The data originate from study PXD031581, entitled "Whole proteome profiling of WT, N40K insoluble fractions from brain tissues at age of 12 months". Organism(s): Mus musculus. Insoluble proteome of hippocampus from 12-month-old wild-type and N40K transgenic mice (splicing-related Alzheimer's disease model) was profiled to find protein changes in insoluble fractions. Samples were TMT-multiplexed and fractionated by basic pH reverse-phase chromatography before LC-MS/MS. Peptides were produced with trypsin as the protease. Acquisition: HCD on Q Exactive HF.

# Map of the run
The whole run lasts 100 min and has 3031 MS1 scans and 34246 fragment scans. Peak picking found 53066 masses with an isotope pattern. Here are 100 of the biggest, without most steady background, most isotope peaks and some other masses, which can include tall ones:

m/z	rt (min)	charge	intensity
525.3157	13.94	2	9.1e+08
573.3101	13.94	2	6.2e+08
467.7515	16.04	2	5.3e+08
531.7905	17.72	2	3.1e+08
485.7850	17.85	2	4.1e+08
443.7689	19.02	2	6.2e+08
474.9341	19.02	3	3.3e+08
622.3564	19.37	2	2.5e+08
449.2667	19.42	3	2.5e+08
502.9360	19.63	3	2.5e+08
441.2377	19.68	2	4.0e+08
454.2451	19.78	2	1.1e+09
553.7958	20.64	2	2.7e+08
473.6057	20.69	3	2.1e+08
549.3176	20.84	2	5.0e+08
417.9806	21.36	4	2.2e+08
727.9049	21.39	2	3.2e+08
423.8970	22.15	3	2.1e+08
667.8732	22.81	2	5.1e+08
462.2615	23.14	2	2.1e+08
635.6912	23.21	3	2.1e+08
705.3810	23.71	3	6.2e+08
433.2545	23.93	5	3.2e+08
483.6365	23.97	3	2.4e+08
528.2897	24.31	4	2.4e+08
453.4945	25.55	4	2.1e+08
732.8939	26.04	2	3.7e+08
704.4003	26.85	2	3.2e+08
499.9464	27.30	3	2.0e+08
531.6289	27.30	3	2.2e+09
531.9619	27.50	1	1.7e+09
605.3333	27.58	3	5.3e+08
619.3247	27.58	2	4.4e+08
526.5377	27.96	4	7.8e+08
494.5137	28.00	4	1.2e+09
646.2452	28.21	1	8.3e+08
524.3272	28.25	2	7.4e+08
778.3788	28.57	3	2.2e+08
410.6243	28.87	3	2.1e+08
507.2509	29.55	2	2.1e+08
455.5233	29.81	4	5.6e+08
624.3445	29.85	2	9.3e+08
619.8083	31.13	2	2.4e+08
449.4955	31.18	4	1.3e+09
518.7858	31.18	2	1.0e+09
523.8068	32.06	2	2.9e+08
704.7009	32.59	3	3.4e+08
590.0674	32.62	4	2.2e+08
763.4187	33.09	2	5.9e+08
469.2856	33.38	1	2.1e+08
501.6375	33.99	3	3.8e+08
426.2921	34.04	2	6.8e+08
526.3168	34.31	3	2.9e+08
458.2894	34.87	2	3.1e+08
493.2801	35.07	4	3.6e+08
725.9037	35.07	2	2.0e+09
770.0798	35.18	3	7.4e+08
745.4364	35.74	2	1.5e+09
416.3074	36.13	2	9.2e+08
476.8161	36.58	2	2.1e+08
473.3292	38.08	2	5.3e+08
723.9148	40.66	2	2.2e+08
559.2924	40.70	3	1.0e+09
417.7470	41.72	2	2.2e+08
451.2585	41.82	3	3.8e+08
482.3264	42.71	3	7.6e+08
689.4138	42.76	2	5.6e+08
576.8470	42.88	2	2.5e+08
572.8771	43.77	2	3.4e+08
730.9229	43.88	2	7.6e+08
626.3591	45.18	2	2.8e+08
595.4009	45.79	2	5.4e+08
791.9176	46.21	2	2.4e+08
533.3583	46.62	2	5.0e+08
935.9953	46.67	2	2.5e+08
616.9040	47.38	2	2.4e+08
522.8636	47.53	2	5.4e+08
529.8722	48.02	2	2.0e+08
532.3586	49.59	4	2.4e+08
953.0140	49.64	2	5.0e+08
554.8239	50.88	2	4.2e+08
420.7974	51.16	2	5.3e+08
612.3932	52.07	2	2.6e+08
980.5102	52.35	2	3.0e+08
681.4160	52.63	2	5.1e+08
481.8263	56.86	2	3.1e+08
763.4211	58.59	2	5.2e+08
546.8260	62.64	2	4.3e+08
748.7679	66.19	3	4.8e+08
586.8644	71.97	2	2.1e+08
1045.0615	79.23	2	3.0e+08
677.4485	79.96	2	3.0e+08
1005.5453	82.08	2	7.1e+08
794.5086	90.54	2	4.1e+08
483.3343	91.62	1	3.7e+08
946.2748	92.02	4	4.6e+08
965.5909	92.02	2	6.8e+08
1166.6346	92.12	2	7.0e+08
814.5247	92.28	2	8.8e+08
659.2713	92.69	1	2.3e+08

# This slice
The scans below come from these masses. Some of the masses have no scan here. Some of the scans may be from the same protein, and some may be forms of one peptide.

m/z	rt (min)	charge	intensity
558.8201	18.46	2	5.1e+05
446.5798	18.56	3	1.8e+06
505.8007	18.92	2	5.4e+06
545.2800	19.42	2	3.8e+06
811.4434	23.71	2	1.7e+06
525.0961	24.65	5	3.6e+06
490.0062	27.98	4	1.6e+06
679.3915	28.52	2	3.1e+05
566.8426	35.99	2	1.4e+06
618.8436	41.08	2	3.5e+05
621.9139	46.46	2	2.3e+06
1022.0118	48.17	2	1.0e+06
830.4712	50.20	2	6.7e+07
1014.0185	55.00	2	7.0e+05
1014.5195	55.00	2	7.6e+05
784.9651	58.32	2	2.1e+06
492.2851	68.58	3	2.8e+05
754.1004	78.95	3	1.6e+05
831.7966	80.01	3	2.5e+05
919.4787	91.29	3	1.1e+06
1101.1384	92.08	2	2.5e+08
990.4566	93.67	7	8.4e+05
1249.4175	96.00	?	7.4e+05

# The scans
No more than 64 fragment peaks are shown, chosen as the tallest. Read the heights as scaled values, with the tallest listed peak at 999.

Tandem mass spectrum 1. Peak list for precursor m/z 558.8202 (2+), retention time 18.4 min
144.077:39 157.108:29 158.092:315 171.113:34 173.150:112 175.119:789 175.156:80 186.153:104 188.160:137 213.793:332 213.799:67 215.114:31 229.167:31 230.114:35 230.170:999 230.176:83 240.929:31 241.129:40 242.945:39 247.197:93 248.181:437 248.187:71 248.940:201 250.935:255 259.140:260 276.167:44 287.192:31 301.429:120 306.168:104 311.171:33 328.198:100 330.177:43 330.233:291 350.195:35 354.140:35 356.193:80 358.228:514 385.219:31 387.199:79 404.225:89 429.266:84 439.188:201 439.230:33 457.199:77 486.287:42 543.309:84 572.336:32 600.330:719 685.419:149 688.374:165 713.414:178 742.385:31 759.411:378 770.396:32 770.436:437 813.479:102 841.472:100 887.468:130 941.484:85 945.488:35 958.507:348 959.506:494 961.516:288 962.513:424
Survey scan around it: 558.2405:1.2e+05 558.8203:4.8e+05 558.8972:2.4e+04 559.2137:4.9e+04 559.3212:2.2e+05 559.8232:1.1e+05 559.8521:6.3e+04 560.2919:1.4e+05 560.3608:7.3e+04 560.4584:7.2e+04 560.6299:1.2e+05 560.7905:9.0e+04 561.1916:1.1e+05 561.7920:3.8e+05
Peptide call: [+229.1629]-QAGGGLGATR - confident
Fragment ions:
144.077 39 n/a
157.108 29 y1-H2O+
158.092 315 y1-NH3+
171.113 34 int(GL)
173.150 112 n/a
175.119 789 y1+
175.156 80 n/a
186.153 104 n/a
188.160 137 n/a
213.793 332 n/a
213.799 67 n/a
215.114 31 n/a
229.167 31 n/a
230.114 35 int(GAT)
230.170 999 intact tag
230.176 83 n/a
240.929 31 n/a
241.129 40 n/a
242.945 39 n/a
247.197 93 n/a
248.181 437 n/a
248.187 71 n/a
248.940 201 n/a
250.935 255 n/a
259.140 260 y2-NH3+
276.167 44 y2+
287.192 31 n/a
301.429 120 n/a
306.168 104 n/a
311.171 33 n/a
328.198 100 n/a
330.177 43 y3-NH3+
330.233 291 a1+
350.195 35 n/a
354.140 35 n/a
356.193 80 n/a
358.228 514 b1+
385.219 31 n/a
387.199 79 y4-NH3+
404.225 89 y4+
429.266 84 b2+
439.188 201 n/a
439.230 33 n/a
457.199 77 n/a
486.287 42 b3+
543.309 84 b4+
572.336 32 a5+
600.330 719 b5+
685.419 149 a6+
688.374 165 y8+
713.414 178 b6+
742.385 31 y9-NH3+
759.411 378 y9+
770.396 32 n/a
770.436 437 b7+
813.479 102 a8+
841.472 100 b8+
887.468 130 n/a
941.484 85 n/a
945.488 35 n/a
958.507 348 n/a
959.506 494 n/a
961.516 288 n/a
962.513 424 n/a

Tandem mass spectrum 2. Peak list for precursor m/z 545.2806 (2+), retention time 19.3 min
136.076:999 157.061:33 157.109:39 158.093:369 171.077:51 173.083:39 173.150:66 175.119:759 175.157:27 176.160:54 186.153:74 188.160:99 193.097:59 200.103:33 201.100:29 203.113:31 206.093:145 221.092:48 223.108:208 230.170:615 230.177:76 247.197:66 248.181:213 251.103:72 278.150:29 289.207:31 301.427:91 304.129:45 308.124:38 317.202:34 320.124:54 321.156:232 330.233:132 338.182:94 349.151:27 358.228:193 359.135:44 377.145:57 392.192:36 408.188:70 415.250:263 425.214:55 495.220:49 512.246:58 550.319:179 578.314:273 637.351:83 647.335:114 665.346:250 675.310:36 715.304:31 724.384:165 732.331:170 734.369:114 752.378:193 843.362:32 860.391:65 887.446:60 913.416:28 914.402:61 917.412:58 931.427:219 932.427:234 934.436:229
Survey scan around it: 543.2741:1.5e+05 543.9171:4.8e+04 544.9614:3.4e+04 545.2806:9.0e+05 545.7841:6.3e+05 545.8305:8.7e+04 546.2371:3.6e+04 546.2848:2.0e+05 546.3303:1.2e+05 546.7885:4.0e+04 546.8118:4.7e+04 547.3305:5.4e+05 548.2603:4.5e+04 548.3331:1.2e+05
Peptide call: [+229.1629]-QGYSSYR - confident
Fragment ions:
136.076 999 imm(Y)
157.061 33 n/a
157.109 39 y1-H2O+
158.093 369 y1-NH3+
171.077 51 n/a
173.083 39 n/a
173.150 66 n/a
175.119 759 y1+
175.157 27 n/a
176.160 54 n/a
186.153 74 n/a
188.160 99 n/a
193.097 59 int(GY-CO)
200.103 33 n/a
201.100 29 n/a
203.113 31 n/a
206.093 145 n/a
221.092 48 int(GY)
223.108 208 int(YS-CO)
230.170 615 intact tag
230.177 76 n/a
247.197 66 n/a
248.181 213 n/a
251.103 72 int(YS)
278.150 29 n/a
289.207 31 n/a
301.427 91 n/a
304.129 45 n/a
308.124 38 int(GYS)
317.202 34 n/a
320.124 54 n/a
321.156 232 y2-NH3+
330.233 132 a1+
338.182 94 y2+
349.151 27 n/a
358.228 193 b1+
359.135 44 n/a
377.145 57 n/a
392.192 36 n/a
408.188 70 y3-NH3+
415.250 263 b2+
425.214 55 y3+
495.220 49 y4-NH3+
512.246 58 y4+
550.319 179 a3+
578.314 273 b3+
637.351 83 a4+
647.335 114 b4-H2O+
665.346 250 b4+
675.310 36 y5+
715.304 31 y6-NH3+
724.384 165 a5+
732.331 170 y6+
734.369 114 b5-H2O+
752.378 193 b5+
843.362 32 n/a
860.391 65 n/a
887.446 60 n/a
913.416 28 n/a
914.402 61 n/a
917.412 58 n/a
931.427 219 n/a
932.427 234 n/a
934.436 229 n/a

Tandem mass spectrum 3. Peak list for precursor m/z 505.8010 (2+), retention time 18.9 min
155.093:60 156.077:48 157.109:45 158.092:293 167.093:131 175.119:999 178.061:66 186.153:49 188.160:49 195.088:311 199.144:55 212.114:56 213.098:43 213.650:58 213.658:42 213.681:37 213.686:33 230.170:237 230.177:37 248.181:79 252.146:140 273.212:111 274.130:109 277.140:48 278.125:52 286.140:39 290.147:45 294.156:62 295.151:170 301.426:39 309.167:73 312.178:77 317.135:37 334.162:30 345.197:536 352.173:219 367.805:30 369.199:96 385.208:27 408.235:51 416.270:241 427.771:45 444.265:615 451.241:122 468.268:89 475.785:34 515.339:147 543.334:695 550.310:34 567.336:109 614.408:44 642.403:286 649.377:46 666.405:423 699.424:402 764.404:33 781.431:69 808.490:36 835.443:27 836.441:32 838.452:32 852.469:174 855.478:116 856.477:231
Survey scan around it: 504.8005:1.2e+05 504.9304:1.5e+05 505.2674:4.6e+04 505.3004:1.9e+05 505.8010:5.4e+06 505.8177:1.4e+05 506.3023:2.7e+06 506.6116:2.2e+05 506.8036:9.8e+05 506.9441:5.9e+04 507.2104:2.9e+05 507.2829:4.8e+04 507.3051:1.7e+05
Peptide call: [+229.1629]-DVVVGHR - confident
Fragment ions:
155.093 60 n/a
156.077 48 n/a
157.109 45 y1-H2O+
158.092 293 y1-NH3+
167.093 131 int(GH-CO)
175.119 999 y1+
178.061 66 n/a
186.153 49 n/a
188.160 49 n/a
195.088 311 int(GH)
199.144 55 int(VV)
212.114 56 n/a
213.098 43 n/a
213.650 58 n/a
213.658 42 n/a
213.681 37 n/a
213.686 33 n/a
230.170 237 intact tag
230.177 37 n/a
248.181 79 n/a
252.146 140 n/a
273.212 111 n/a
274.130 109 n/a
277.140 48 n/a
278.125 52 n/a
286.140 39 n/a
290.147 45 n/a
294.156 62 int(VGH)
295.151 170 y2-NH3+
301.426 39 n/a
309.167 73 n/a
312.178 77 y2+
317.135 37 n/a
334.162 30 n/a
345.197 536 b1+
352.173 219 y3-NH3+
367.805 30 n/a
369.199 96 y3+
385.208 27 n/a
408.235 51 n/a
416.270 241 a2+
427.771 45 n/a
444.265 615 b2+
451.241 122 y4-NH3+
468.268 89 y4+
475.785 34 n/a
515.339 147 a3+
543.334 695 b3+
550.310 34 y5-NH3+
567.336 109 y5+
614.408 44 a4+
642.403 286 b4+
649.377 46 y6-NH3+
666.405 423 y6+
699.424 402 b5+
764.404 33 n/a
781.431 69 n/a
808.490 36 n/a
835.443 27 n/a
836.441 32 n/a
838.452 32 n/a
852.469 174 n/a
855.478 116 n/a
856.477 231 n/a

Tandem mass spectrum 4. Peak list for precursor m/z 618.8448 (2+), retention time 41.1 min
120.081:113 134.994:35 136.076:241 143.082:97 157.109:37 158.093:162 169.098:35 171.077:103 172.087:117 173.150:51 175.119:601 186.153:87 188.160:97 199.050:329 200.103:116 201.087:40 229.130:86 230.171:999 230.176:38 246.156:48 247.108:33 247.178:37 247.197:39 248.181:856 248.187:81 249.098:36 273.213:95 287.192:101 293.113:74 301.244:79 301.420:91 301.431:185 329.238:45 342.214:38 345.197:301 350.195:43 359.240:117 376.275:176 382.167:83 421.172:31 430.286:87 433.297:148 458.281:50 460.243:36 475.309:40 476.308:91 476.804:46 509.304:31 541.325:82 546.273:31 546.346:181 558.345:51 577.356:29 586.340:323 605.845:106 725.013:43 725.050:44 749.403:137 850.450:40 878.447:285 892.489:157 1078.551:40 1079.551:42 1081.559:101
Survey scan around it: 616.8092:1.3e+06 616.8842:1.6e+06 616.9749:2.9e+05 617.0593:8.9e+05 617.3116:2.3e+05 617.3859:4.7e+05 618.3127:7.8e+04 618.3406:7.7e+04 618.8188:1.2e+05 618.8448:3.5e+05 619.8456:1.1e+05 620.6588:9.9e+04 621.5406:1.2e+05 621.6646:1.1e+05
Peptide call: [+229.1629]-DLQYELAR - confident
Fragment ions:
120.081 113 n/a
134.994 35 n/a
136.076 241 imm(Y)
143.082 97 n/a
157.109 37 y1-H2O+
158.093 162 y1-NH3+
169.098 35 n/a
171.077 103 n/a
172.087 117 n/a
173.150 51 n/a
175.119 601 y1+
186.153 87 n/a
188.160 97 n/a
199.050 329 n/a
200.103 116 n/a
201.087 40 n/a
229.130 86 y2-NH3+
230.171 999 intact tag
230.176 38 n/a
246.156 48 y2+
247.108 33 n/a
247.178 37 n/a
247.197 39 n/a
248.181 856 n/a
248.187 81 n/a
249.098 36 n/a
273.213 95 n/a
287.192 101 n/a
293.113 74 n/a
301.244 79 n/a
301.420 91 n/a
301.431 185 n/a
329.238 45 n/a
342.214 38 y3-NH3+
345.197 301 b1+
350.195 43 n/a
359.240 117 y3+
376.275 176 n/a
382.167 83 n/a
421.172 31 int(QYE)
430.286 87 a2+
433.297 148 n/a
458.281 50 b2+
460.243 36 n/a
475.309 40 n/a
476.308 91 n/a
476.804 46 n/a
509.304 31 n/a
541.325 82 n/a
546.273 31 n/a
546.346 181 n/a
558.345 51 a3+
577.356 29 n/a
586.340 323 b3+
605.845 106 n/a
725.013 43 n/a
725.050 44 n/a
749.403 137 b4+
850.450 40 a5+
878.447 285 b5+
892.489 157 y7+
1078.551 40 n/a
1079.551 42 n/a
1081.559 101 n/a

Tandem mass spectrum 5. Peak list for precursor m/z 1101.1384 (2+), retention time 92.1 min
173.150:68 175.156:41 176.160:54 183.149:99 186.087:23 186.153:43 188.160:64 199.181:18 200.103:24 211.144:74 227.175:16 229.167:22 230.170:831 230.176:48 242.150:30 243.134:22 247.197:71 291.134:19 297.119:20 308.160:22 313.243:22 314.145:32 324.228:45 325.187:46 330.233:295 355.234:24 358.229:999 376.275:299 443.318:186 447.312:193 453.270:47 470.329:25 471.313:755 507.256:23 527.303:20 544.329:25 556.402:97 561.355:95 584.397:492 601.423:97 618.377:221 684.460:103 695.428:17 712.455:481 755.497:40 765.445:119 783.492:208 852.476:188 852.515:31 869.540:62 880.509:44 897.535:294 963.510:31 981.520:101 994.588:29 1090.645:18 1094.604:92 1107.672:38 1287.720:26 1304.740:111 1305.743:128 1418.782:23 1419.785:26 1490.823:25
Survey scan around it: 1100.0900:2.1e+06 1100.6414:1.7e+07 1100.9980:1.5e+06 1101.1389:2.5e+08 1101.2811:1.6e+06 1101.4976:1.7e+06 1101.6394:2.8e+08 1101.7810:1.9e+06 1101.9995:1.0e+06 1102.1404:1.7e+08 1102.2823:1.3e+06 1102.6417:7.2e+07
Peptide call: [+229.1629]-QLLQANPILESFGNAK[+229.1629] - confident
Fragment ions:
173.150 68 n/a
175.156 41 n/a
176.160 54 n/a
183.149 99 int(PI-CO)
186.087 23 int(AN)
186.153 43 n/a
188.160 64 n/a
199.181 18 int(LL-CO)
200.103 24 int(QA)
211.144 74 int(PI)
227.175 16 int(LL)
229.167 22 n/a
230.170 831 intact tag
230.176 48 n/a
242.150 30 int(LQ)
243.134 22 int(LE)
247.197 71 n/a
291.134 19 n/a
297.119 20 n/a
308.160 22 n/a
313.243 22 n/a
314.145 32 int(QAN)
324.228 45 int(PIL)
325.187 46 int(NPI)
330.233 295 a1+
355.234 24 int(LLQ)
358.229 999 b1+
376.275 299 y1+
443.318 186 a2+
447.312 193 y2+
453.270 47 int(PILE)
470.329 25 n/a
471.313 755 b2+
507.256 23 n/a
527.303 20 n/a
544.329 25 y3-NH3+
556.402 97 a3+
561.355 95 y3+
584.397 492 b3+
601.423 97 n/a
618.377 221 y4+
684.460 103 a4+
695.428 17 b4-NH3+
712.455 481 b4+
755.497 40 a5+
765.445 119 y5+
783.492 208 b5+
852.476 188 y6+
852.515 31 n/a
869.540 62 a6+
880.509 44 b6-NH3+
897.535 294 b6+
963.510 31 y7-H2O+
981.520 101 y7+
994.588 29 b7+
1090.645 18 b8-NH3+
1094.604 92 y8+
1107.672 38 b8+
1287.720 26 y10-NH3+
1304.740 111 y10+
1305.743 128 y10+ isotope
1418.782 23 y11+
1419.785 26 y11+ isotope
1490.823 25 n/a

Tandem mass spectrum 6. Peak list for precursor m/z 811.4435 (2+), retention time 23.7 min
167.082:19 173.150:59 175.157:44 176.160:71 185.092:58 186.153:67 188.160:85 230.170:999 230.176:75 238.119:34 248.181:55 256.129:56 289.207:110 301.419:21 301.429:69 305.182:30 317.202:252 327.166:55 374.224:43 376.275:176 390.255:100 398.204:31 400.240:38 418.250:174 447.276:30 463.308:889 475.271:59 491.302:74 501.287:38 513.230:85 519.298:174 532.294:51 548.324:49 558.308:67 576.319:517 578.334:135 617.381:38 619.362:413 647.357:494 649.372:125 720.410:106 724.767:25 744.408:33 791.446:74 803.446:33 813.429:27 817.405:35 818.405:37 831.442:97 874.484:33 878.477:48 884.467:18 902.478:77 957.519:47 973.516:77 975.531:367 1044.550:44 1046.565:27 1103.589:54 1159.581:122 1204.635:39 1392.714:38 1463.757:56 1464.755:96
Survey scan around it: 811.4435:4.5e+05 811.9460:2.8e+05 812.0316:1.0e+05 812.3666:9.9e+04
Peptide call: [+229.1629]-STTGAPSAAADSK[+229.1629] - confident
Fragment ions:
167.082 19 int(PS-H2O)
173.150 59 n/a
175.157 44 n/a
176.160 71 n/a
185.092 58 int(PS)
186.153 67 n/a
188.160 85 n/a
230.170 999 intact tag
230.176 75 n/a
238.119 34 int(APS-H2O)
248.181 55 n/a
256.129 56 int(APS)
289.207 110 a1+
301.419 21 n/a
301.429 69 n/a
305.182 30 n/a
317.202 252 b1+
327.166 55 int(TGAP)
374.224 43 n/a
376.275 176 y1+
390.255 100 a2+
398.204 31 int(PSAAA)
400.240 38 b2-H2O+
418.250 174 b2+
447.276 30 n/a
463.308 889 y2+
475.271 59 n/a
491.302 74 a3+
501.287 38 b3-H2O+
513.230 85 int(PSAAAD)
519.298 174 b3+
532.294 51 n/a
548.324 49 a4+
558.308 67 b4-H2O+
576.319 517 b4+
578.334 135 y3+
617.381 38 n/a
619.362 413 a5+
647.357 494 b5+
649.372 125 y4+
720.410 106 y5+
724.767 25 n/a
744.408 33 b6+
791.446 74 y6+
803.446 33 a7+
813.429 27 b7-H2O+
817.405 35 n/a
818.405 37 n/a
831.442 97 b7+
874.484 33 a8+
878.477 48 y7+
884.467 18 b8-H2O+
902.478 77 b8+
957.519 47 y8-H2O+
973.516 77 b9+
975.531 367 y8+
1044.550 44 b10+
1046.565 27 y9+
1103.589 54 y10+
1159.581 122 b11+
1204.635 39 y11+
1392.714 38 n/a
1463.757 56 n/a
1464.755 96 n/a

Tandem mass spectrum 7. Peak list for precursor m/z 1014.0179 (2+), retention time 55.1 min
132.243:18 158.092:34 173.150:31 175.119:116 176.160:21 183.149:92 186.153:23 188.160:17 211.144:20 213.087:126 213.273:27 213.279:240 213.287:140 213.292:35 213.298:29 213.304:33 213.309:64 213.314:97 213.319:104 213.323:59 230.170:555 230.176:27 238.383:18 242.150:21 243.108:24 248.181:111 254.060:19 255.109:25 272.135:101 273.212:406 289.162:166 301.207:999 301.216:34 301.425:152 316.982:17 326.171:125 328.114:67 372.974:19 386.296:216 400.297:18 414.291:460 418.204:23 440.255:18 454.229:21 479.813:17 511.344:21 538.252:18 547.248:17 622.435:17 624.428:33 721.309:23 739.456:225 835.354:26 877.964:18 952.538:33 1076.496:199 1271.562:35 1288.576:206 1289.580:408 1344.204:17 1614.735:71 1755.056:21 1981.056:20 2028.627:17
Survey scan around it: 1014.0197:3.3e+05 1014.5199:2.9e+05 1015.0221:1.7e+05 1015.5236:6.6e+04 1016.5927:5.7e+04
Peptide call: [+229.1629]-ALPIDPDIQNSSEENR - confident
Fragment ions:
132.243 18 n/a
158.092 34 y1-NH3+
173.150 31 n/a
175.119 116 y1+
176.160 21 n/a
183.149 92 int(LP-CO)
186.153 23 n/a
188.160 17 n/a
211.144 20 int(LP)
213.087 126 int(DP)
213.273 27 n/a
213.279 240 n/a
213.287 140 n/a
213.292 35 n/a
213.298 29 n/a
213.304 33 n/a
213.309 64 n/a
213.314 97 n/a
213.319 104 n/a
213.323 59 n/a
230.170 555 intact tag
230.176 27 n/a
238.383 18 n/a
242.150 21 int(IQ)
243.108 24 int(QN)
248.181 111 n/a
254.060 19 n/a
255.109 25 n/a
272.135 101 y2-NH3+
273.212 406 a1+
289.162 166 y2+
301.207 999 b1+
301.216 34 n/a
301.425 152 n/a
316.982 17 n/a
326.171 125 int(PID)
328.114 67 int(DPD)
372.974 19 n/a
386.296 216 a2+
400.297 18 n/a
414.291 460 b2+
418.204 23 y3+
440.255 18 n/a
454.229 21 int(PDIQ)
479.813 17 n/a
511.344 21 b3+
538.252 18 int(PIDPD)
547.248 17 y4+
622.435 17 n/a
624.428 33 b4+
721.309 23 y6+
739.456 225 b5+
835.354 26 y7+
877.964 18 n/a
952.538 33 n/a
1076.496 199 y9+
1271.562 35 n/a
1288.576 206 y11+
1289.580 408 n/a
1344.204 17 n/a
1614.735 71 n/a
1755.056 21 n/a
1981.056 20 n/a
2028.627 17 n/a

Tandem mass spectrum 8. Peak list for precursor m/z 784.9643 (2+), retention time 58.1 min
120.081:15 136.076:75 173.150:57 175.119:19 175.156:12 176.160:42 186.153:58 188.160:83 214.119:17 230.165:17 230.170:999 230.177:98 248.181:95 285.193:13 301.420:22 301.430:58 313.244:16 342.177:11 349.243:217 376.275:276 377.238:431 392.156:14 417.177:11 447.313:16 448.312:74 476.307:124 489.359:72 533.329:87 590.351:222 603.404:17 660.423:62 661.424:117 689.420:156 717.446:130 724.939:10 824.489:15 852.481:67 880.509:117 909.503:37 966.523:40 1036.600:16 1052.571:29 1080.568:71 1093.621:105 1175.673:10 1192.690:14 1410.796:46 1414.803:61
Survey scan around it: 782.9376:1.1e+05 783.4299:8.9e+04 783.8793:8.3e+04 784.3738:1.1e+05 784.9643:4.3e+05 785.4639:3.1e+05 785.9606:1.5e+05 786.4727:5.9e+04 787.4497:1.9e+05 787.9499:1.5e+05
Peptide call: [+229.1629]-FVGGVYGGNIK[+229.1629] - confident
Fragment ions:
120.081 15 imm(F)
136.076 75 imm(Y)
173.150 57 n/a
175.119 19 n/a
175.156 12 n/a
176.160 42 n/a
186.153 58 n/a
188.160 83 n/a
214.119 17 int(VGG)
230.165 17 n/a
230.170 999 intact tag
230.177 98 n/a
248.181 95 n/a
285.193 13 n/a
301.420 22 n/a
301.430 58 n/a
313.244 16 n/a
342.177 11 int(GGNI)
349.243 217 a1+
376.275 276 y1+
377.238 431 b1+
392.156 14 int(YGGN)
417.177 11 n/a
447.313 16 n/a
448.312 74 a2+
476.307 124 b2+
489.359 72 y2+
533.329 87 b3+
590.351 222 b4+
603.404 17 y3+
660.423 62 y4+
661.424 117 a5+
689.420 156 b5+
717.446 130 y5+
724.939 10 n/a
824.489 15 a6+
852.481 67 b6+
880.509 117 y6+
909.503 37 b7+
966.523 40 b8+
1036.600 16 y8+
1052.571 29 a9+
1080.568 71 b9+
1093.621 105 y9+
1175.673 10 y10-NH3+
1192.690 14 y10+
1410.796 46 n/a
1414.803 61 n/a

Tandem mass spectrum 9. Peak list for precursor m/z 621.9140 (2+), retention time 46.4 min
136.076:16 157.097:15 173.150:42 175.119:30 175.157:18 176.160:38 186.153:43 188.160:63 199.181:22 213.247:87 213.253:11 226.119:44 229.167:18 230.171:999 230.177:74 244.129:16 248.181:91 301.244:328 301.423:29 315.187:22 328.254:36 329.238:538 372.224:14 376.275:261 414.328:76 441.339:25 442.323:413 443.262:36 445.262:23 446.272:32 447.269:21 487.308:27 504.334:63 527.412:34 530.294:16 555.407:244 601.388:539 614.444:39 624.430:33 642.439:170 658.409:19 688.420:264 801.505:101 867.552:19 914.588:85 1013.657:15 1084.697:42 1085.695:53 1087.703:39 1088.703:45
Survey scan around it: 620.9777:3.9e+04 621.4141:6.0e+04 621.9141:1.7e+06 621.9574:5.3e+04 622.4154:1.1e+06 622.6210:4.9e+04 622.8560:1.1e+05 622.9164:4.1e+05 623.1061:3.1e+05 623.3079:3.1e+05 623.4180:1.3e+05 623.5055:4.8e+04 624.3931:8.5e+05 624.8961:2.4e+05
Peptide call: [+229.1629]-VILSPQK[+229.1629] - confident
Fragment ions:
136.076 16 n/a
157.097 15 n/a
173.150 42 n/a
175.119 30 n/a
175.157 18 n/a
176.160 38 n/a
186.153 43 n/a
188.160 63 n/a
199.181 22 n/a
213.247 87 n/a
213.253 11 n/a
226.119 44 int(PQ)
229.167 18 n/a
230.171 999 intact tag
230.177 74 n/a
244.129 16 n/a
248.181 91 n/a
301.244 328 a1+
301.423 29 n/a
315.187 22 n/a
328.254 36 n/a
329.238 538 b1+
372.224 14 n/a
376.275 261 y1+
414.328 76 a2+
441.339 25 n/a
442.323 413 b2+
443.262 36 n/a
445.262 23 n/a
446.272 32 n/a
447.269 21 n/a
487.308 27 y2-NH3+
504.334 63 y2+
527.412 34 a3+
530.294 16 n/a
555.407 244 b3+
601.388 539 y3+
614.444 39 a4+
624.430 33 b4-H2O+
642.439 170 b4+
658.409 19 n/a
688.420 264 y4+
801.505 101 y5+
867.552 19 b6+
914.588 85 y6+
1013.657 15 n/a
1084.697 42 n/a
1085.695 53 n/a
1087.703 39 n/a
1088.703 45 n/a

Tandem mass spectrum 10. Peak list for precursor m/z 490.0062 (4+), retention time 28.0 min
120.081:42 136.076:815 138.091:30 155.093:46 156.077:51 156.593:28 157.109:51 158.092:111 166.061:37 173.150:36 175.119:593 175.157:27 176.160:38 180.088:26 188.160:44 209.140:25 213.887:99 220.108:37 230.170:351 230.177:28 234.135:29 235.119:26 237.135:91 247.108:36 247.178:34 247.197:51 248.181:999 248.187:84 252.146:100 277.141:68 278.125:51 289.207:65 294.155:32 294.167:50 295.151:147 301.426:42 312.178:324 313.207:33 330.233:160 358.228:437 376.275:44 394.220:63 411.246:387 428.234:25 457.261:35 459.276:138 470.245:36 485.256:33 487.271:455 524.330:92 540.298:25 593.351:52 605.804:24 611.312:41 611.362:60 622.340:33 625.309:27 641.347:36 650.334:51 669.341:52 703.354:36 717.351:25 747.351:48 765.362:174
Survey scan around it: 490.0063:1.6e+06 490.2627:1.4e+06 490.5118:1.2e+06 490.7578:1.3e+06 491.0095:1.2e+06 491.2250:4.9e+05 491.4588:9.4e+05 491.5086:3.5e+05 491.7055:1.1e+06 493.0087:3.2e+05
Peptide call: no peptide assigned

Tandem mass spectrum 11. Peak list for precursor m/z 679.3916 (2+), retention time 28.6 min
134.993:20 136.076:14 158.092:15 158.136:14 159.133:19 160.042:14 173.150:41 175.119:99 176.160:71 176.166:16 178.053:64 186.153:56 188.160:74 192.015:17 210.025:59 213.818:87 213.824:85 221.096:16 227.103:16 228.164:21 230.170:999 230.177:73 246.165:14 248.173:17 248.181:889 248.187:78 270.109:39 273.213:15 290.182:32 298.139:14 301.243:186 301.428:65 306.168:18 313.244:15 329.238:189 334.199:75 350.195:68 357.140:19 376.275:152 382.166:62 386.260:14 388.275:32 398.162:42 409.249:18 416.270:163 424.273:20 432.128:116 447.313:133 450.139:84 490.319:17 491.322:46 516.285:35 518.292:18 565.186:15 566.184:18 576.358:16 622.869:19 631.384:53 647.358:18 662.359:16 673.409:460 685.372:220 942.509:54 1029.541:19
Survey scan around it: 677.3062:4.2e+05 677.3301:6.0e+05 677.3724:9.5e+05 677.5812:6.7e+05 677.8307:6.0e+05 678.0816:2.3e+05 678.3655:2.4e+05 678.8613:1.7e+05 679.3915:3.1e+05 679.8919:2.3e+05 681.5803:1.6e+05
Peptide call: [+229.1629]-VSPGDPEAK[+229.1629] - confident
Fragment ions:
134.993 20 n/a
136.076 14 n/a
158.092 15 n/a
158.136 14 n/a
159.133 19 n/a
160.042 14 n/a
173.150 41 n/a
175.119 99 n/a
176.160 71 n/a
176.166 16 n/a
178.053 64 n/a
186.153 56 n/a
188.160 74 n/a
192.015 17 n/a
210.025 59 n/a
213.818 87 n/a
213.824 85 n/a
221.096 16 n/a
227.103 16 n/a
228.164 21 n/a
230.170 999 intact tag
230.177 73 n/a
246.165 14 n/a
248.173 17 n/a
248.181 889 n/a
248.187 78 n/a
270.109 39 int(PGD)
273.213 15 n/a
290.182 32 n/a
298.139 14 int(PEA)
301.243 186 a1+
301.428 65 n/a
306.168 18 n/a
313.244 15 n/a
329.238 189 b1+
334.199 75 n/a
350.195 68 n/a
357.140 19 int(SPGD)
376.275 152 y1+
382.166 62 n/a
386.260 14 n/a
388.275 32 a2+
398.162 42 n/a
409.249 18 n/a
416.270 163 b2+
424.273 20 n/a
432.128 116 n/a
447.313 133 y2+
450.139 84 n/a
490.319 17 n/a
491.322 46 n/a
516.285 35 n/a
518.292 18 n/a
565.186 15 n/a
566.184 18 n/a
576.358 16 y3+
622.869 19 n/a
631.384 53 n/a
647.358 18 n/a
662.359 16 n/a
673.409 460 y4+
685.372 220 b5+
942.509 54 y7+
1029.541 19 y8+

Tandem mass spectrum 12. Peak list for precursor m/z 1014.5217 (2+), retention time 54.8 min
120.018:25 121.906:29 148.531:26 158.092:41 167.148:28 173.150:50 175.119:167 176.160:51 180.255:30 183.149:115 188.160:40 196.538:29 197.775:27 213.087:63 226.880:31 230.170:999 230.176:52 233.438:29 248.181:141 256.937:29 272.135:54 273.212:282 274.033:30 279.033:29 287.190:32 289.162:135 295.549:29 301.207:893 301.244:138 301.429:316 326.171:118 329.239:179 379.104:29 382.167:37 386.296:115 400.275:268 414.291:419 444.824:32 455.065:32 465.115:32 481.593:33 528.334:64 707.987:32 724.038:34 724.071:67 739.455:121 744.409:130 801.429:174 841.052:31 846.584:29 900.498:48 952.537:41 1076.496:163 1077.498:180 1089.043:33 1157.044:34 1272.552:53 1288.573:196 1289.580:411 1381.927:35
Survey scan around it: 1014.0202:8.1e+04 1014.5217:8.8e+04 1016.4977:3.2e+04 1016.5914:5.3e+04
Peptide call: [+229.1629]-ALPIDPDIQNSSEENR selected as M+1 - leaning
Fragment ions:
120.018 25 n/a
121.906 29 n/a
148.531 26 n/a
158.092 41 y1-NH3+
167.148 28 n/a
173.150 50 n/a
175.119 167 y1+
176.160 51 n/a
180.255 30 n/a
183.149 115 n/a
188.160 40 n/a
196.538 29 n/a
197.775 27 n/a
213.087 63 n/a
226.880 31 n/a
230.170 999 intact tag
230.176 52 n/a
233.438 29 n/a
248.181 141 n/a
256.937 29 n/a
272.135 54 y2-NH3+
273.212 282 a1+
274.033 30 n/a
279.033 29 n/a
287.190 32 n/a
289.162 135 y2+
295.549 29 n/a
301.207 893 b1+
301.244 138 n/a
301.429 316 n/a
326.171 118 int(PID)
329.239 179 n/a
379.104 29 n/a
382.167 37 n/a
386.296 115 a2+
400.275 268 n/a
414.291 419 b2+
444.824 32 n/a
455.065 32 n/a
465.115 32 n/a
481.593 33 n/a
528.334 64 n/a
707.987 32 n/a
724.038 34 n/a
724.071 67 n/a
739.455 121 b5+
744.409 130 n/a
801.429 174 n/a
841.052 31 n/a
846.584 29 n/a
900.498 48 n/a
952.537 41 n/a
1076.496 163 y9+
1077.498 180 y9+ isotope
1089.043 33 n/a
1157.044 34 n/a
1272.552 53 n/a
1288.573 196 y11+
1289.580 411 y11+ isotope
1381.927 35 n/a

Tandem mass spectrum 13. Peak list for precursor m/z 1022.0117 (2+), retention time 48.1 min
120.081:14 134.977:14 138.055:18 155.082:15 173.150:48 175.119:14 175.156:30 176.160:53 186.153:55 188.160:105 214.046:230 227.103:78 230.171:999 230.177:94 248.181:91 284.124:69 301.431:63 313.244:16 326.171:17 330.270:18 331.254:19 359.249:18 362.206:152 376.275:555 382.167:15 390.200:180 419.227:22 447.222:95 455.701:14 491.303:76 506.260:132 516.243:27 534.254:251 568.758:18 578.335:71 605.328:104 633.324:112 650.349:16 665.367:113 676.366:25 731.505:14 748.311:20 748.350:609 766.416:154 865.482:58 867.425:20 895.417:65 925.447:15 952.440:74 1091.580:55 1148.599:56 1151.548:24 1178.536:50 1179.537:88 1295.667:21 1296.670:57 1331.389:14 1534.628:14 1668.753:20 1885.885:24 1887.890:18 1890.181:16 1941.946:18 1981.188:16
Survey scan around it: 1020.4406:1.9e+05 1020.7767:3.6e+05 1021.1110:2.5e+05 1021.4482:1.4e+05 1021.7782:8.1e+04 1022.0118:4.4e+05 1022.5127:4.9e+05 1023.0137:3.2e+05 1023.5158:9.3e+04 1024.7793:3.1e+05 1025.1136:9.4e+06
Peptide call: [+229.1629]-C[+57.0215]GSVDFGPEVTSSDK[+229.1629] - confident
Fragment ions:
120.081 14 imm(F)
134.977 14 n/a
138.055 18 n/a
155.082 15 int(GP)
173.150 48 n/a
175.119 14 n/a
175.156 30 n/a
176.160 53 n/a
186.153 55 n/a
188.160 105 n/a
214.046 230 n/a
227.103 78 int(PE)
230.171 999 intact tag
230.177 94 n/a
248.181 91 n/a
284.124 69 int(GPE)
301.431 63 n/a
313.244 16 n/a
326.171 17 int(PEV)
330.270 18 n/a
331.254 19 n/a
359.249 18 y1-NH3+
362.206 152 a1+
376.275 555 y1+
382.167 15 n/a
390.200 180 b1+
419.227 22 a2+
447.222 95 b2+
455.701 14 n/a
491.303 76 y2+
506.260 132 a3+
516.243 27 b3-H2O+
534.254 251 b3+
568.758 18 n/a
578.335 71 y3+
605.328 104 a4+
633.324 112 b4+
650.349 16 n/a
665.367 113 y4+
676.366 25 n/a
731.505 14 n/a
748.311 20 n/a
748.350 609 b5+
766.416 154 y5+
865.482 58 y6+
867.425 20 a6+
895.417 65 b6+
925.447 15 n/a
952.440 74 b7+
1091.580 55 y8+
1148.599 56 y9+
1151.548 24 n/a
1178.536 50 b9+
1179.537 88 n/a
1295.667 21 y10+
1296.670 57 n/a
1331.389 14 n/a
1534.628 14 n/a
1668.753 20 n/a
1885.885 24 n/a
1887.890 18 n/a
1890.181 16 n/a
1941.946 18 n/a
1981.188 16 n/a

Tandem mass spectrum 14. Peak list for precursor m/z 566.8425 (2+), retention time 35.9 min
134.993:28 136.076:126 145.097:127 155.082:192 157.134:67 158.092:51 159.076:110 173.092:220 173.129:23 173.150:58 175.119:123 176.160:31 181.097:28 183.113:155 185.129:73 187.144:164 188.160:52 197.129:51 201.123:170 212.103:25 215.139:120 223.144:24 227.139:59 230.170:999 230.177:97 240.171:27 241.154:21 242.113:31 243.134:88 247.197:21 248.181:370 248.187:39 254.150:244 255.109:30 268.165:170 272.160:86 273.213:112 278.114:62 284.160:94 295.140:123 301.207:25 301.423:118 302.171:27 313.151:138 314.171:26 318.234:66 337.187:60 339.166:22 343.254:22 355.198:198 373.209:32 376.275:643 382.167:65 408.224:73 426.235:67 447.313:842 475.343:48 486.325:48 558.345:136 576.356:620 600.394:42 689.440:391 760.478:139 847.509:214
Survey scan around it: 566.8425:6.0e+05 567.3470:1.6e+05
Peptide call: ATISALEAK[+229.1629] - confident
Fragment ions:
134.993 28 n/a
136.076 126 n/a
145.097 127 a2+
155.082 192 b2-H2O+
157.134 67 int(AL-CO)
158.092 51 n/a
159.076 110 int(SA)
173.092 220 b2+
173.129 23 int(IS-CO)
173.150 58 n/a
175.119 123 n/a
176.160 31 n/a
181.097 28 n/a
183.113 155 int(IS-H2O)
185.129 73 int(AL)
187.144 164 int(TI-CO)
188.160 52 n/a
197.129 51 int(TI-H2O)
201.123 170 int(IS)
212.103 25 n/a
215.139 120 int(TI)
223.144 24 n/a
227.139 59 n/a
230.170 999 intact tag
230.177 97 n/a
240.171 27 n/a
241.154 21 n/a
242.113 31 n/a
243.134 88 int(LE)
247.197 21 n/a
248.181 370 n/a
248.187 39 n/a
254.150 244 int(ISA-H2O)
255.109 30 n/a
268.165 170 b3-H2O+
272.160 86 int(ISA)
273.213 112 n/a
278.114 62 n/a
284.160 94 int(TIS-H2O)
295.140 123 n/a
301.207 25 n/a
301.423 118 n/a
302.171 27 int(TIS)
313.151 138 n/a
314.171 26 int(ALE)
318.234 66 n/a
337.187 60 n/a
339.166 22 n/a
343.254 22 n/a
355.198 198 b4-H2O+
373.209 32 b4+
376.275 643 y1+
382.167 65 n/a
408.224 73 n/a
426.235 67 b5-H2O+
447.313 842 y2+
475.343 48 n/a
486.325 48 n/a
558.345 136 y3-H2O+
576.356 620 y3+
600.394 42 n/a
689.440 391 y4+
760.478 139 y5+
847.509 214 y6+

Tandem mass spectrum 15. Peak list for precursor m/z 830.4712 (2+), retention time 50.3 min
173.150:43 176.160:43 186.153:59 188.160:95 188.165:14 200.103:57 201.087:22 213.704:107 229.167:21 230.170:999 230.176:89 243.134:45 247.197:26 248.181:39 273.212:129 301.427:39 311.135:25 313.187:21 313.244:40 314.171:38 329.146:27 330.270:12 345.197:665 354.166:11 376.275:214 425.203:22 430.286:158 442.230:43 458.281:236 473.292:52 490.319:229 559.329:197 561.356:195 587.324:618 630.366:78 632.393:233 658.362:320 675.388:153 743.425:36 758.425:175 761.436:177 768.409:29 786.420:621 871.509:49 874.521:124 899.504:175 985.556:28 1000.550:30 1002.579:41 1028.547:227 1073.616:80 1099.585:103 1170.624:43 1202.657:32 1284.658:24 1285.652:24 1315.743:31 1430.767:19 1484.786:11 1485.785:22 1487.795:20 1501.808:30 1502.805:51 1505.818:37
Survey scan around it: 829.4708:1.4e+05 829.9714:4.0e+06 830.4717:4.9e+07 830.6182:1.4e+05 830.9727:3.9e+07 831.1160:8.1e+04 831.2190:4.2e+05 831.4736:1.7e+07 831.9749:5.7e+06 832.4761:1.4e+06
Peptide call: [+229.1629]-DLEAQIEAANK[+229.1629] - confident
Fragment ions:
173.150 43 n/a
176.160 43 n/a
186.153 59 n/a
188.160 95 n/a
188.165 14 n/a
200.103 57 int(AQ)
201.087 22 int(EA)
213.704 107 n/a
229.167 21 n/a
230.170 999 intact tag
230.176 89 n/a
243.134 45 int(LE)
247.197 26 n/a
248.181 39 n/a
273.212 129 n/a
301.427 39 n/a
311.135 25 int(EAQ-H2O)
313.187 21 int(AQI)
313.244 40 n/a
314.171 38 int(LEA)
329.146 27 int(EAQ)
330.270 12 n/a
345.197 665 b1+
354.166 11 n/a
376.275 214 y1+
425.203 22 n/a
430.286 158 a2+
442.230 43 int(LEAQ)
458.281 236 b2+
473.292 52 y2-NH3+
490.319 229 y2+
559.329 197 a3+
561.356 195 y3+
587.324 618 b3+
630.366 78 a4+
632.393 233 y4+
658.362 320 b4+
675.388 153 n/a
743.425 36 y5-H2O+
758.425 175 a5+
761.436 177 y5+
768.409 29 b5-H2O+
786.420 621 b5+
871.509 49 a6+
874.521 124 y6+
899.504 175 b6+
985.556 28 y7-NH3+
1000.550 30 a7+
1002.579 41 y7+
1028.547 227 b7+
1073.616 80 y8+
1099.585 103 b8+
1170.624 43 b9+
1202.657 32 y9+
1284.658 24 b10+
1285.652 24 b10+ isotope
1315.743 31 y10+
1430.767 19 n/a
1484.786 11 n/a
1485.785 22 n/a
1487.795 20 n/a
1501.808 30 n/a
1502.805 51 n/a
1505.818 37 n/a

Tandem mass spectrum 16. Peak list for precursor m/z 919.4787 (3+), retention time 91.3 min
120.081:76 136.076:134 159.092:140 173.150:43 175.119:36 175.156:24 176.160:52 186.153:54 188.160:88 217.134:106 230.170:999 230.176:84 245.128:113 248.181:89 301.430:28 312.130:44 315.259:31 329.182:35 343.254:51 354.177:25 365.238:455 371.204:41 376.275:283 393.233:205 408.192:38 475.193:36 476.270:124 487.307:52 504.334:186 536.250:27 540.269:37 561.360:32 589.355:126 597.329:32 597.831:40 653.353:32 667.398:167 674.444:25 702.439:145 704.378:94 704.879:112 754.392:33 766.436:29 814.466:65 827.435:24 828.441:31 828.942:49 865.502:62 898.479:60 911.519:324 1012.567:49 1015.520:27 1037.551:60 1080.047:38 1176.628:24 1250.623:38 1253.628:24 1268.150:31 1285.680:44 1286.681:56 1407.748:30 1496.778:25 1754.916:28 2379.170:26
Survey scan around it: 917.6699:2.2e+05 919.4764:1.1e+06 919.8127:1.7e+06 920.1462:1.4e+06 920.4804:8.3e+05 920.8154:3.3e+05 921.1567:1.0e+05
Peptide call: [+229.1629]-YM[+15.9949]LLYGDRVDSWTPFYQK[+229.1629] - confident
Fragment ions:
120.081 76 imm(F)
136.076 134 imm(Y)
159.092 140 imm(W)
173.150 43 n/a
175.119 36 n/a
175.156 24 n/a
176.160 52 n/a
186.153 54 n/a
188.160 88 n/a
217.134 106 int(PF-CO)
230.170 999 intact tag
230.176 84 n/a
245.128 113 int(PF)
248.181 89 n/a
301.430 28 n/a
312.130 44 n/a
315.259 31 n/a
329.182 35 n/a
343.254 51 n/a
354.177 25 n/a
365.238 455 a1+
371.204 41 int(DRV)
376.275 283 y1+
393.233 205 b1+
408.192 38 int(PFY)
475.193 36 n/a
476.270 124 b2-CH4SO+
487.307 52 y2-NH3+
504.334 186 y2+
536.250 27 int(PFYQ)
540.269 37 b2+
561.360 32 n/a
589.355 126 b3-CH4SO+
597.329 32 n/a
597.831 40 n/a
653.353 32 b3+
667.398 167 y3+
674.444 25 n/a
702.439 145 b4-CH4SO+
704.378 94 n/a
704.879 112 n/a
754.392 33 n/a
766.436 29 b4+
814.466 65 y4+
827.435 24 n/a
828.441 31 y11++
828.942 49 y11++ isotope
865.502 62 b5-CH4SO+
898.479 60 n/a
911.519 324 y5+
1012.567 49 y6+
1015.520 27 n/a
1037.551 60 b7-CH4SO+
1080.047 38 n/a
1176.628 24 n/a
1250.623 38 n/a
1253.628 24 n/a
1268.150 31 n/a
1285.680 44 y8+
1286.681 56 y8+ isotope
1407.748 30 b10-CH4SO+
1496.778 25 n/a
1754.916 28 n/a
2379.170 26 n/a

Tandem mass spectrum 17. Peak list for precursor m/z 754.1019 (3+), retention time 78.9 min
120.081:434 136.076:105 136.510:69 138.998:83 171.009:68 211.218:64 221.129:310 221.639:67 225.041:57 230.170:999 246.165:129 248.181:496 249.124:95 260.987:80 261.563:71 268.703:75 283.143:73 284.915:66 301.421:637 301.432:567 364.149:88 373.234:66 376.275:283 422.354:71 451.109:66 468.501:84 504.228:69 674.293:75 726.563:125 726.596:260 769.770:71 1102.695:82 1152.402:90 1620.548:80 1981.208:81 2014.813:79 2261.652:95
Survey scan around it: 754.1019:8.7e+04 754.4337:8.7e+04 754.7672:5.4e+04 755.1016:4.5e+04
Peptide call: unassigned

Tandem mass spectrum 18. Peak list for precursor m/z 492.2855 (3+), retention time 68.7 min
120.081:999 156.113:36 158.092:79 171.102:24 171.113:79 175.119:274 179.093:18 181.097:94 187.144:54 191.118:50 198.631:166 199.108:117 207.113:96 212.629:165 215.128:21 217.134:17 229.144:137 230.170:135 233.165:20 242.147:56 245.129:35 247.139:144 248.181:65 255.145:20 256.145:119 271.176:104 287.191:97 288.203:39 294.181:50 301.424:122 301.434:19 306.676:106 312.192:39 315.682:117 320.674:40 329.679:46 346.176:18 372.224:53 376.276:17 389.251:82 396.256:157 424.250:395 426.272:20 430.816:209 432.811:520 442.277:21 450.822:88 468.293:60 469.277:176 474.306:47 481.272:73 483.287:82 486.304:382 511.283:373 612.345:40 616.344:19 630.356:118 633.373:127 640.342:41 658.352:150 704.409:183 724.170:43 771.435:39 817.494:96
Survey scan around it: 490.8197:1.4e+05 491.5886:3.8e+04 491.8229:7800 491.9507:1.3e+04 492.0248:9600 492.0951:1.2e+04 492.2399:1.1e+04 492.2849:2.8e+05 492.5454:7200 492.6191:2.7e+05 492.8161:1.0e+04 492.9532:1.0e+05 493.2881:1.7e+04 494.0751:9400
Peptide call: [+229.1629]-GHSFLAFPTLR - confident
Fragment ions:
120.081 999 imm(F)
156.113 36 n/a
158.092 79 y1-NH3+
171.102 24 n/a
171.113 79 int(PT-CO)
175.119 274 y1+
179.093 18 n/a
181.097 94 int(PT-H2O)
187.144 54 n/a
191.118 50 n/a
198.631 166 n/a
199.108 117 int(PT)
207.113 96 n/a
212.629 165 b2++
215.128 21 n/a
217.134 17 int(FP-CO)
229.144 137 n/a
230.170 135 intact tag
233.165 20 n/a
242.147 56 n/a
245.129 35 int(FP)
247.139 144 b3-H2O++
248.181 65 n/a
255.145 20 n/a
256.145 119 b3++
271.176 104 y2-NH3+
287.191 97 b1+
288.203 39 y2+
294.181 50 int(PTL-H2O)
301.424 122 n/a
301.434 19 n/a
306.676 106 n/a
312.192 39 int(PTL)
315.682 117 n/a
320.674 40 b4-H2O++
329.679 46 b4++
346.176 18 int(FPT)
372.224 53 y3-NH3+
376.276 17 n/a
389.251 82 y3+
396.256 157 a2+
424.250 395 b2+
426.272 20 n/a
430.816 209 n/a
432.811 520 n/a
442.277 21 n/a
450.822 88 n/a
468.293 60 y4-H2O+
469.277 176 y4-NH3+
474.306 47 n/a
481.272 73 n/a
483.287 82 a3+
486.304 382 y4+
511.283 373 b3+
612.345 40 n/a
616.344 19 y5-NH3+
630.356 118 a4+
633.373 127 y5+
640.342 41 b4-H2O+
658.352 150 b4+
704.409 183 y6+
724.170 43 n/a
771.435 39 b5+
817.494 96 y7+

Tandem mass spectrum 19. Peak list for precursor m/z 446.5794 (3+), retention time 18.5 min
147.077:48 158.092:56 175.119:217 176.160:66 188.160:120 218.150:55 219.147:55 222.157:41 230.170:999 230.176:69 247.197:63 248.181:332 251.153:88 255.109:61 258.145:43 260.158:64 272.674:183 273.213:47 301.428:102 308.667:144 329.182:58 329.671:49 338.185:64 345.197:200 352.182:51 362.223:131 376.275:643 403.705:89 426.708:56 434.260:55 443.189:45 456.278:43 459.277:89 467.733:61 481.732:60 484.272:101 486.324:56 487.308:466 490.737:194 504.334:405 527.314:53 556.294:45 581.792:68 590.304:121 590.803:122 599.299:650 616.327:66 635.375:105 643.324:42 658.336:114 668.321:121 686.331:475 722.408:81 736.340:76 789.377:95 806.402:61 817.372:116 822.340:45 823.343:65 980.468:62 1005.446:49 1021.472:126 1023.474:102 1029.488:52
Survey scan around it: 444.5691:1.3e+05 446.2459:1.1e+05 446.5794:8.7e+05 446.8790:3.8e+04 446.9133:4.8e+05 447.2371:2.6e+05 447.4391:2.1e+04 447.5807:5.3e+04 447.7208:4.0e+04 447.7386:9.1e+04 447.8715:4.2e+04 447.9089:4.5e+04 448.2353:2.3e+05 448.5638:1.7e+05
Peptide call: [+229.1629]-DRDSMQK[+229.1629] - confident
Fragment ions:
147.077 48 n/a
158.092 56 n/a
175.119 217 n/a
176.160 66 n/a
188.160 120 n/a
218.150 55 n/a
219.147 55 n/a
222.157 41 n/a
230.170 999 intact tag
230.176 69 n/a
247.197 63 n/a
248.181 332 n/a
251.153 88 b2++
255.109 61 n/a
258.145 43 n/a
260.158 64 n/a
272.674 183 n/a
273.213 47 n/a
301.428 102 n/a
308.667 144 b3++
329.182 58 n/a
329.671 49 n/a
338.185 64 n/a
345.197 200 b1+
352.182 51 b4++
362.223 131 n/a
376.275 643 y1+
403.705 89 n/a
426.708 56 n/a
434.260 55 n/a
443.189 45 n/a
456.278 43 n/a
459.277 89 n/a
467.733 61 n/a
481.732 60 b6++
484.272 101 b2-NH3+
486.324 56 y2-H2O+
487.308 466 y2-NH3+
490.737 194 n/a
504.334 405 y2+
527.314 53 n/a
556.294 45 n/a
581.792 68 n/a
590.304 121 n/a
590.803 122 n/a
599.299 650 b3-NH3+
616.327 66 b3+
635.375 105 y3+
643.324 42 n/a
658.336 114 n/a
668.321 121 n/a
686.331 475 b4-NH3+
722.408 81 y4+
736.340 76 n/a
789.377 95 n/a
806.402 61 n/a
817.372 116 b5-NH3+
822.340 45 n/a
823.343 65 n/a
980.468 62 n/a
1005.446 49 n/a
1021.472 126 n/a
1023.474 102 n/a
1029.488 52 n/a

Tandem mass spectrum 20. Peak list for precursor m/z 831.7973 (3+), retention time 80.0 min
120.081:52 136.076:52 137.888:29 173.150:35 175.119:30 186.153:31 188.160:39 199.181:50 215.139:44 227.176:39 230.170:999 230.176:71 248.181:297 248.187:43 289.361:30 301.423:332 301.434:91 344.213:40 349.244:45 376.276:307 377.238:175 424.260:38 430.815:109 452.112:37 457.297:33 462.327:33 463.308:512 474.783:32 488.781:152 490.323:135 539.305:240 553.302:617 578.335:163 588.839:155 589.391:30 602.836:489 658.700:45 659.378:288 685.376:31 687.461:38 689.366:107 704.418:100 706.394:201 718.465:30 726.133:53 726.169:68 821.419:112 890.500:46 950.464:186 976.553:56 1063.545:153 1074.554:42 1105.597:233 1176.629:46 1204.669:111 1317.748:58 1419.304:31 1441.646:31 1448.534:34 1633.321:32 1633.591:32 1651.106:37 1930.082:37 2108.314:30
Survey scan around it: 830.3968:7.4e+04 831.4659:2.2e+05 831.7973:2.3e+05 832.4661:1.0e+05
Peptide call: [+229.1629]-K[+229.1629]MEEEVLLLEDQN[+0.9840]SK[+229.1629] - confident
Fragment ions:
120.081 52 n/a
136.076 52 n/a
137.888 29 n/a
173.150 35 n/a
175.119 30 n/a
186.153 31 n/a
188.160 39 n/a
199.181 50 int(LL-CO)
215.139 44 n/a
227.176 39 int(LL)
230.170 999 intact tag
230.176 71 n/a
248.181 297 n/a
248.187 43 n/a
289.361 30 n/a
301.423 332 n/a
301.434 91 n/a
344.213 40 n/a
349.244 45 n/a
376.276 307 y1+
377.238 175 n/a
424.260 38 b3++
430.815 109 n/a
452.112 37 n/a
457.297 33 n/a
462.327 33 n/a
463.308 512 y2+
474.783 32 n/a
488.781 152 b4++
490.323 135 n/a
539.305 240 n/a
553.302 617 b5++
578.335 163 y3+
588.839 155 n/a
589.391 30 n/a
602.836 489 b6++
658.700 45 n/a
659.378 288 b7++
685.376 31 n/a
687.461 38 n/a
689.366 107 y4-NH3+
704.418 100 n/a
706.394 201 y4+
718.465 30 b2+
726.133 53 n/a
726.169 68 n/a
821.419 112 y5+
890.500 46 n/a
950.464 186 y6+
976.553 56 b4+
1063.545 153 y7+
1074.554 42 n/a
1105.597 233 b5+
1176.629 46 y8+
1204.669 111 b6+
1317.748 58 b7+
1419.304 31 n/a
1441.646 31 n/a
1448.534 34 n/a
1633.321 32 n/a
1633.591 32 n/a
1651.106 37 n/a
1930.082 37 n/a
2108.314 30 n/a

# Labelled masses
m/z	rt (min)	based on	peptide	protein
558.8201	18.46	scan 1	[+229.1629]-QAGGGLGATR	Dennd6b
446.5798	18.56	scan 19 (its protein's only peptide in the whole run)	[+229.1629]-DRDSMQK[+229.1629]	C1qb (rests on one peptide)
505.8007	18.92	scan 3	[+229.1629]-DVVVGHR	Agrn
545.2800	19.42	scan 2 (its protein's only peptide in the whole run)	[+229.1629]-QGYSSYR	Fam120b (rests on one peptide)
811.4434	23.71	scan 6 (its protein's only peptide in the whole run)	[+229.1629]-STTGAPSAAADSK[+229.1629]	Hectd1 (rests on one peptide)
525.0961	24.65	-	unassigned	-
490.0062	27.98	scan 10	unassigned	-
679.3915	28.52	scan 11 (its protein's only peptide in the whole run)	[+229.1629]-VSPGDPEAK[+229.1629]	Mlip (rests on one peptide)
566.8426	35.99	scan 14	ATISALEAK[+229.1629]	Myh10
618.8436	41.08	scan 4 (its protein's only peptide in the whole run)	[+229.1629]-DLQYELAR	Gas8 (rests on one peptide)
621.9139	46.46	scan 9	[+229.1629]-VILSPQK[+229.1629]	Vps33b
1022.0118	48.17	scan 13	[+229.1629]-C[+57.0215]GSVDFGPEVTSSDK[+229.1629]	Vps33b
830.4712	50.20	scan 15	[+229.1629]-DLEAQIEAANK[+229.1629]	Myh10
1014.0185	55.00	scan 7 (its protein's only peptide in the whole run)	[+229.1629]-ALPIDPDIQNSSEENR	Spice1 (rests on one peptide)
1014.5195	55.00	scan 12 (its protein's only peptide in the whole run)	[+229.1629]-ALPIDPDIQNSSEENR selected as M+1 (uncertain)	Spice1, if the peptide is right (rests on one peptide)
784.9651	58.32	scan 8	[+229.1629]-FVGGVYGGNIK[+229.1629]	Prpf38a
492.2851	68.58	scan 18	[+229.1629]-GHSFLAFPTLR	Agrn
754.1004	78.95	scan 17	unassigned	-
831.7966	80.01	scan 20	[+229.1629]-K[+229.1629]MEEEVLLLEDQN[+0.9840]SK[+229.1629]	Myh10
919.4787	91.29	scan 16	[+229.1629]-YM[+15.9949]LLYGDRVDSWTPFYQK[+229.1629]	Cntnap1
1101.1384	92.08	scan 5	[+229.1629]-QLLQANPILESFGNAK[+229.1629]	Myh10
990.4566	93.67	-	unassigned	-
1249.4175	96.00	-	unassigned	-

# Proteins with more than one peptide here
- Scans 3 and 18: 2 peptides of Agrin (Agrn, A2ASQ1). These scans cover residues 1261-1271 and 1924-1930 of its 1950 residues.
- Scans 5, 14, 15 and 20: 4 peptides of Myosin-10 (Myh10, Q61879). These scans cover residues 217-232, 982-996, 1628-1638 and 1814-1822 of its 1976 residues.
- Scans 9 and 13: 2 peptides of Vacuolar protein sorting-associated protein 33B (Vps33b, P59016). These scans cover residues 113-119 and 259-273 of its 617 residues.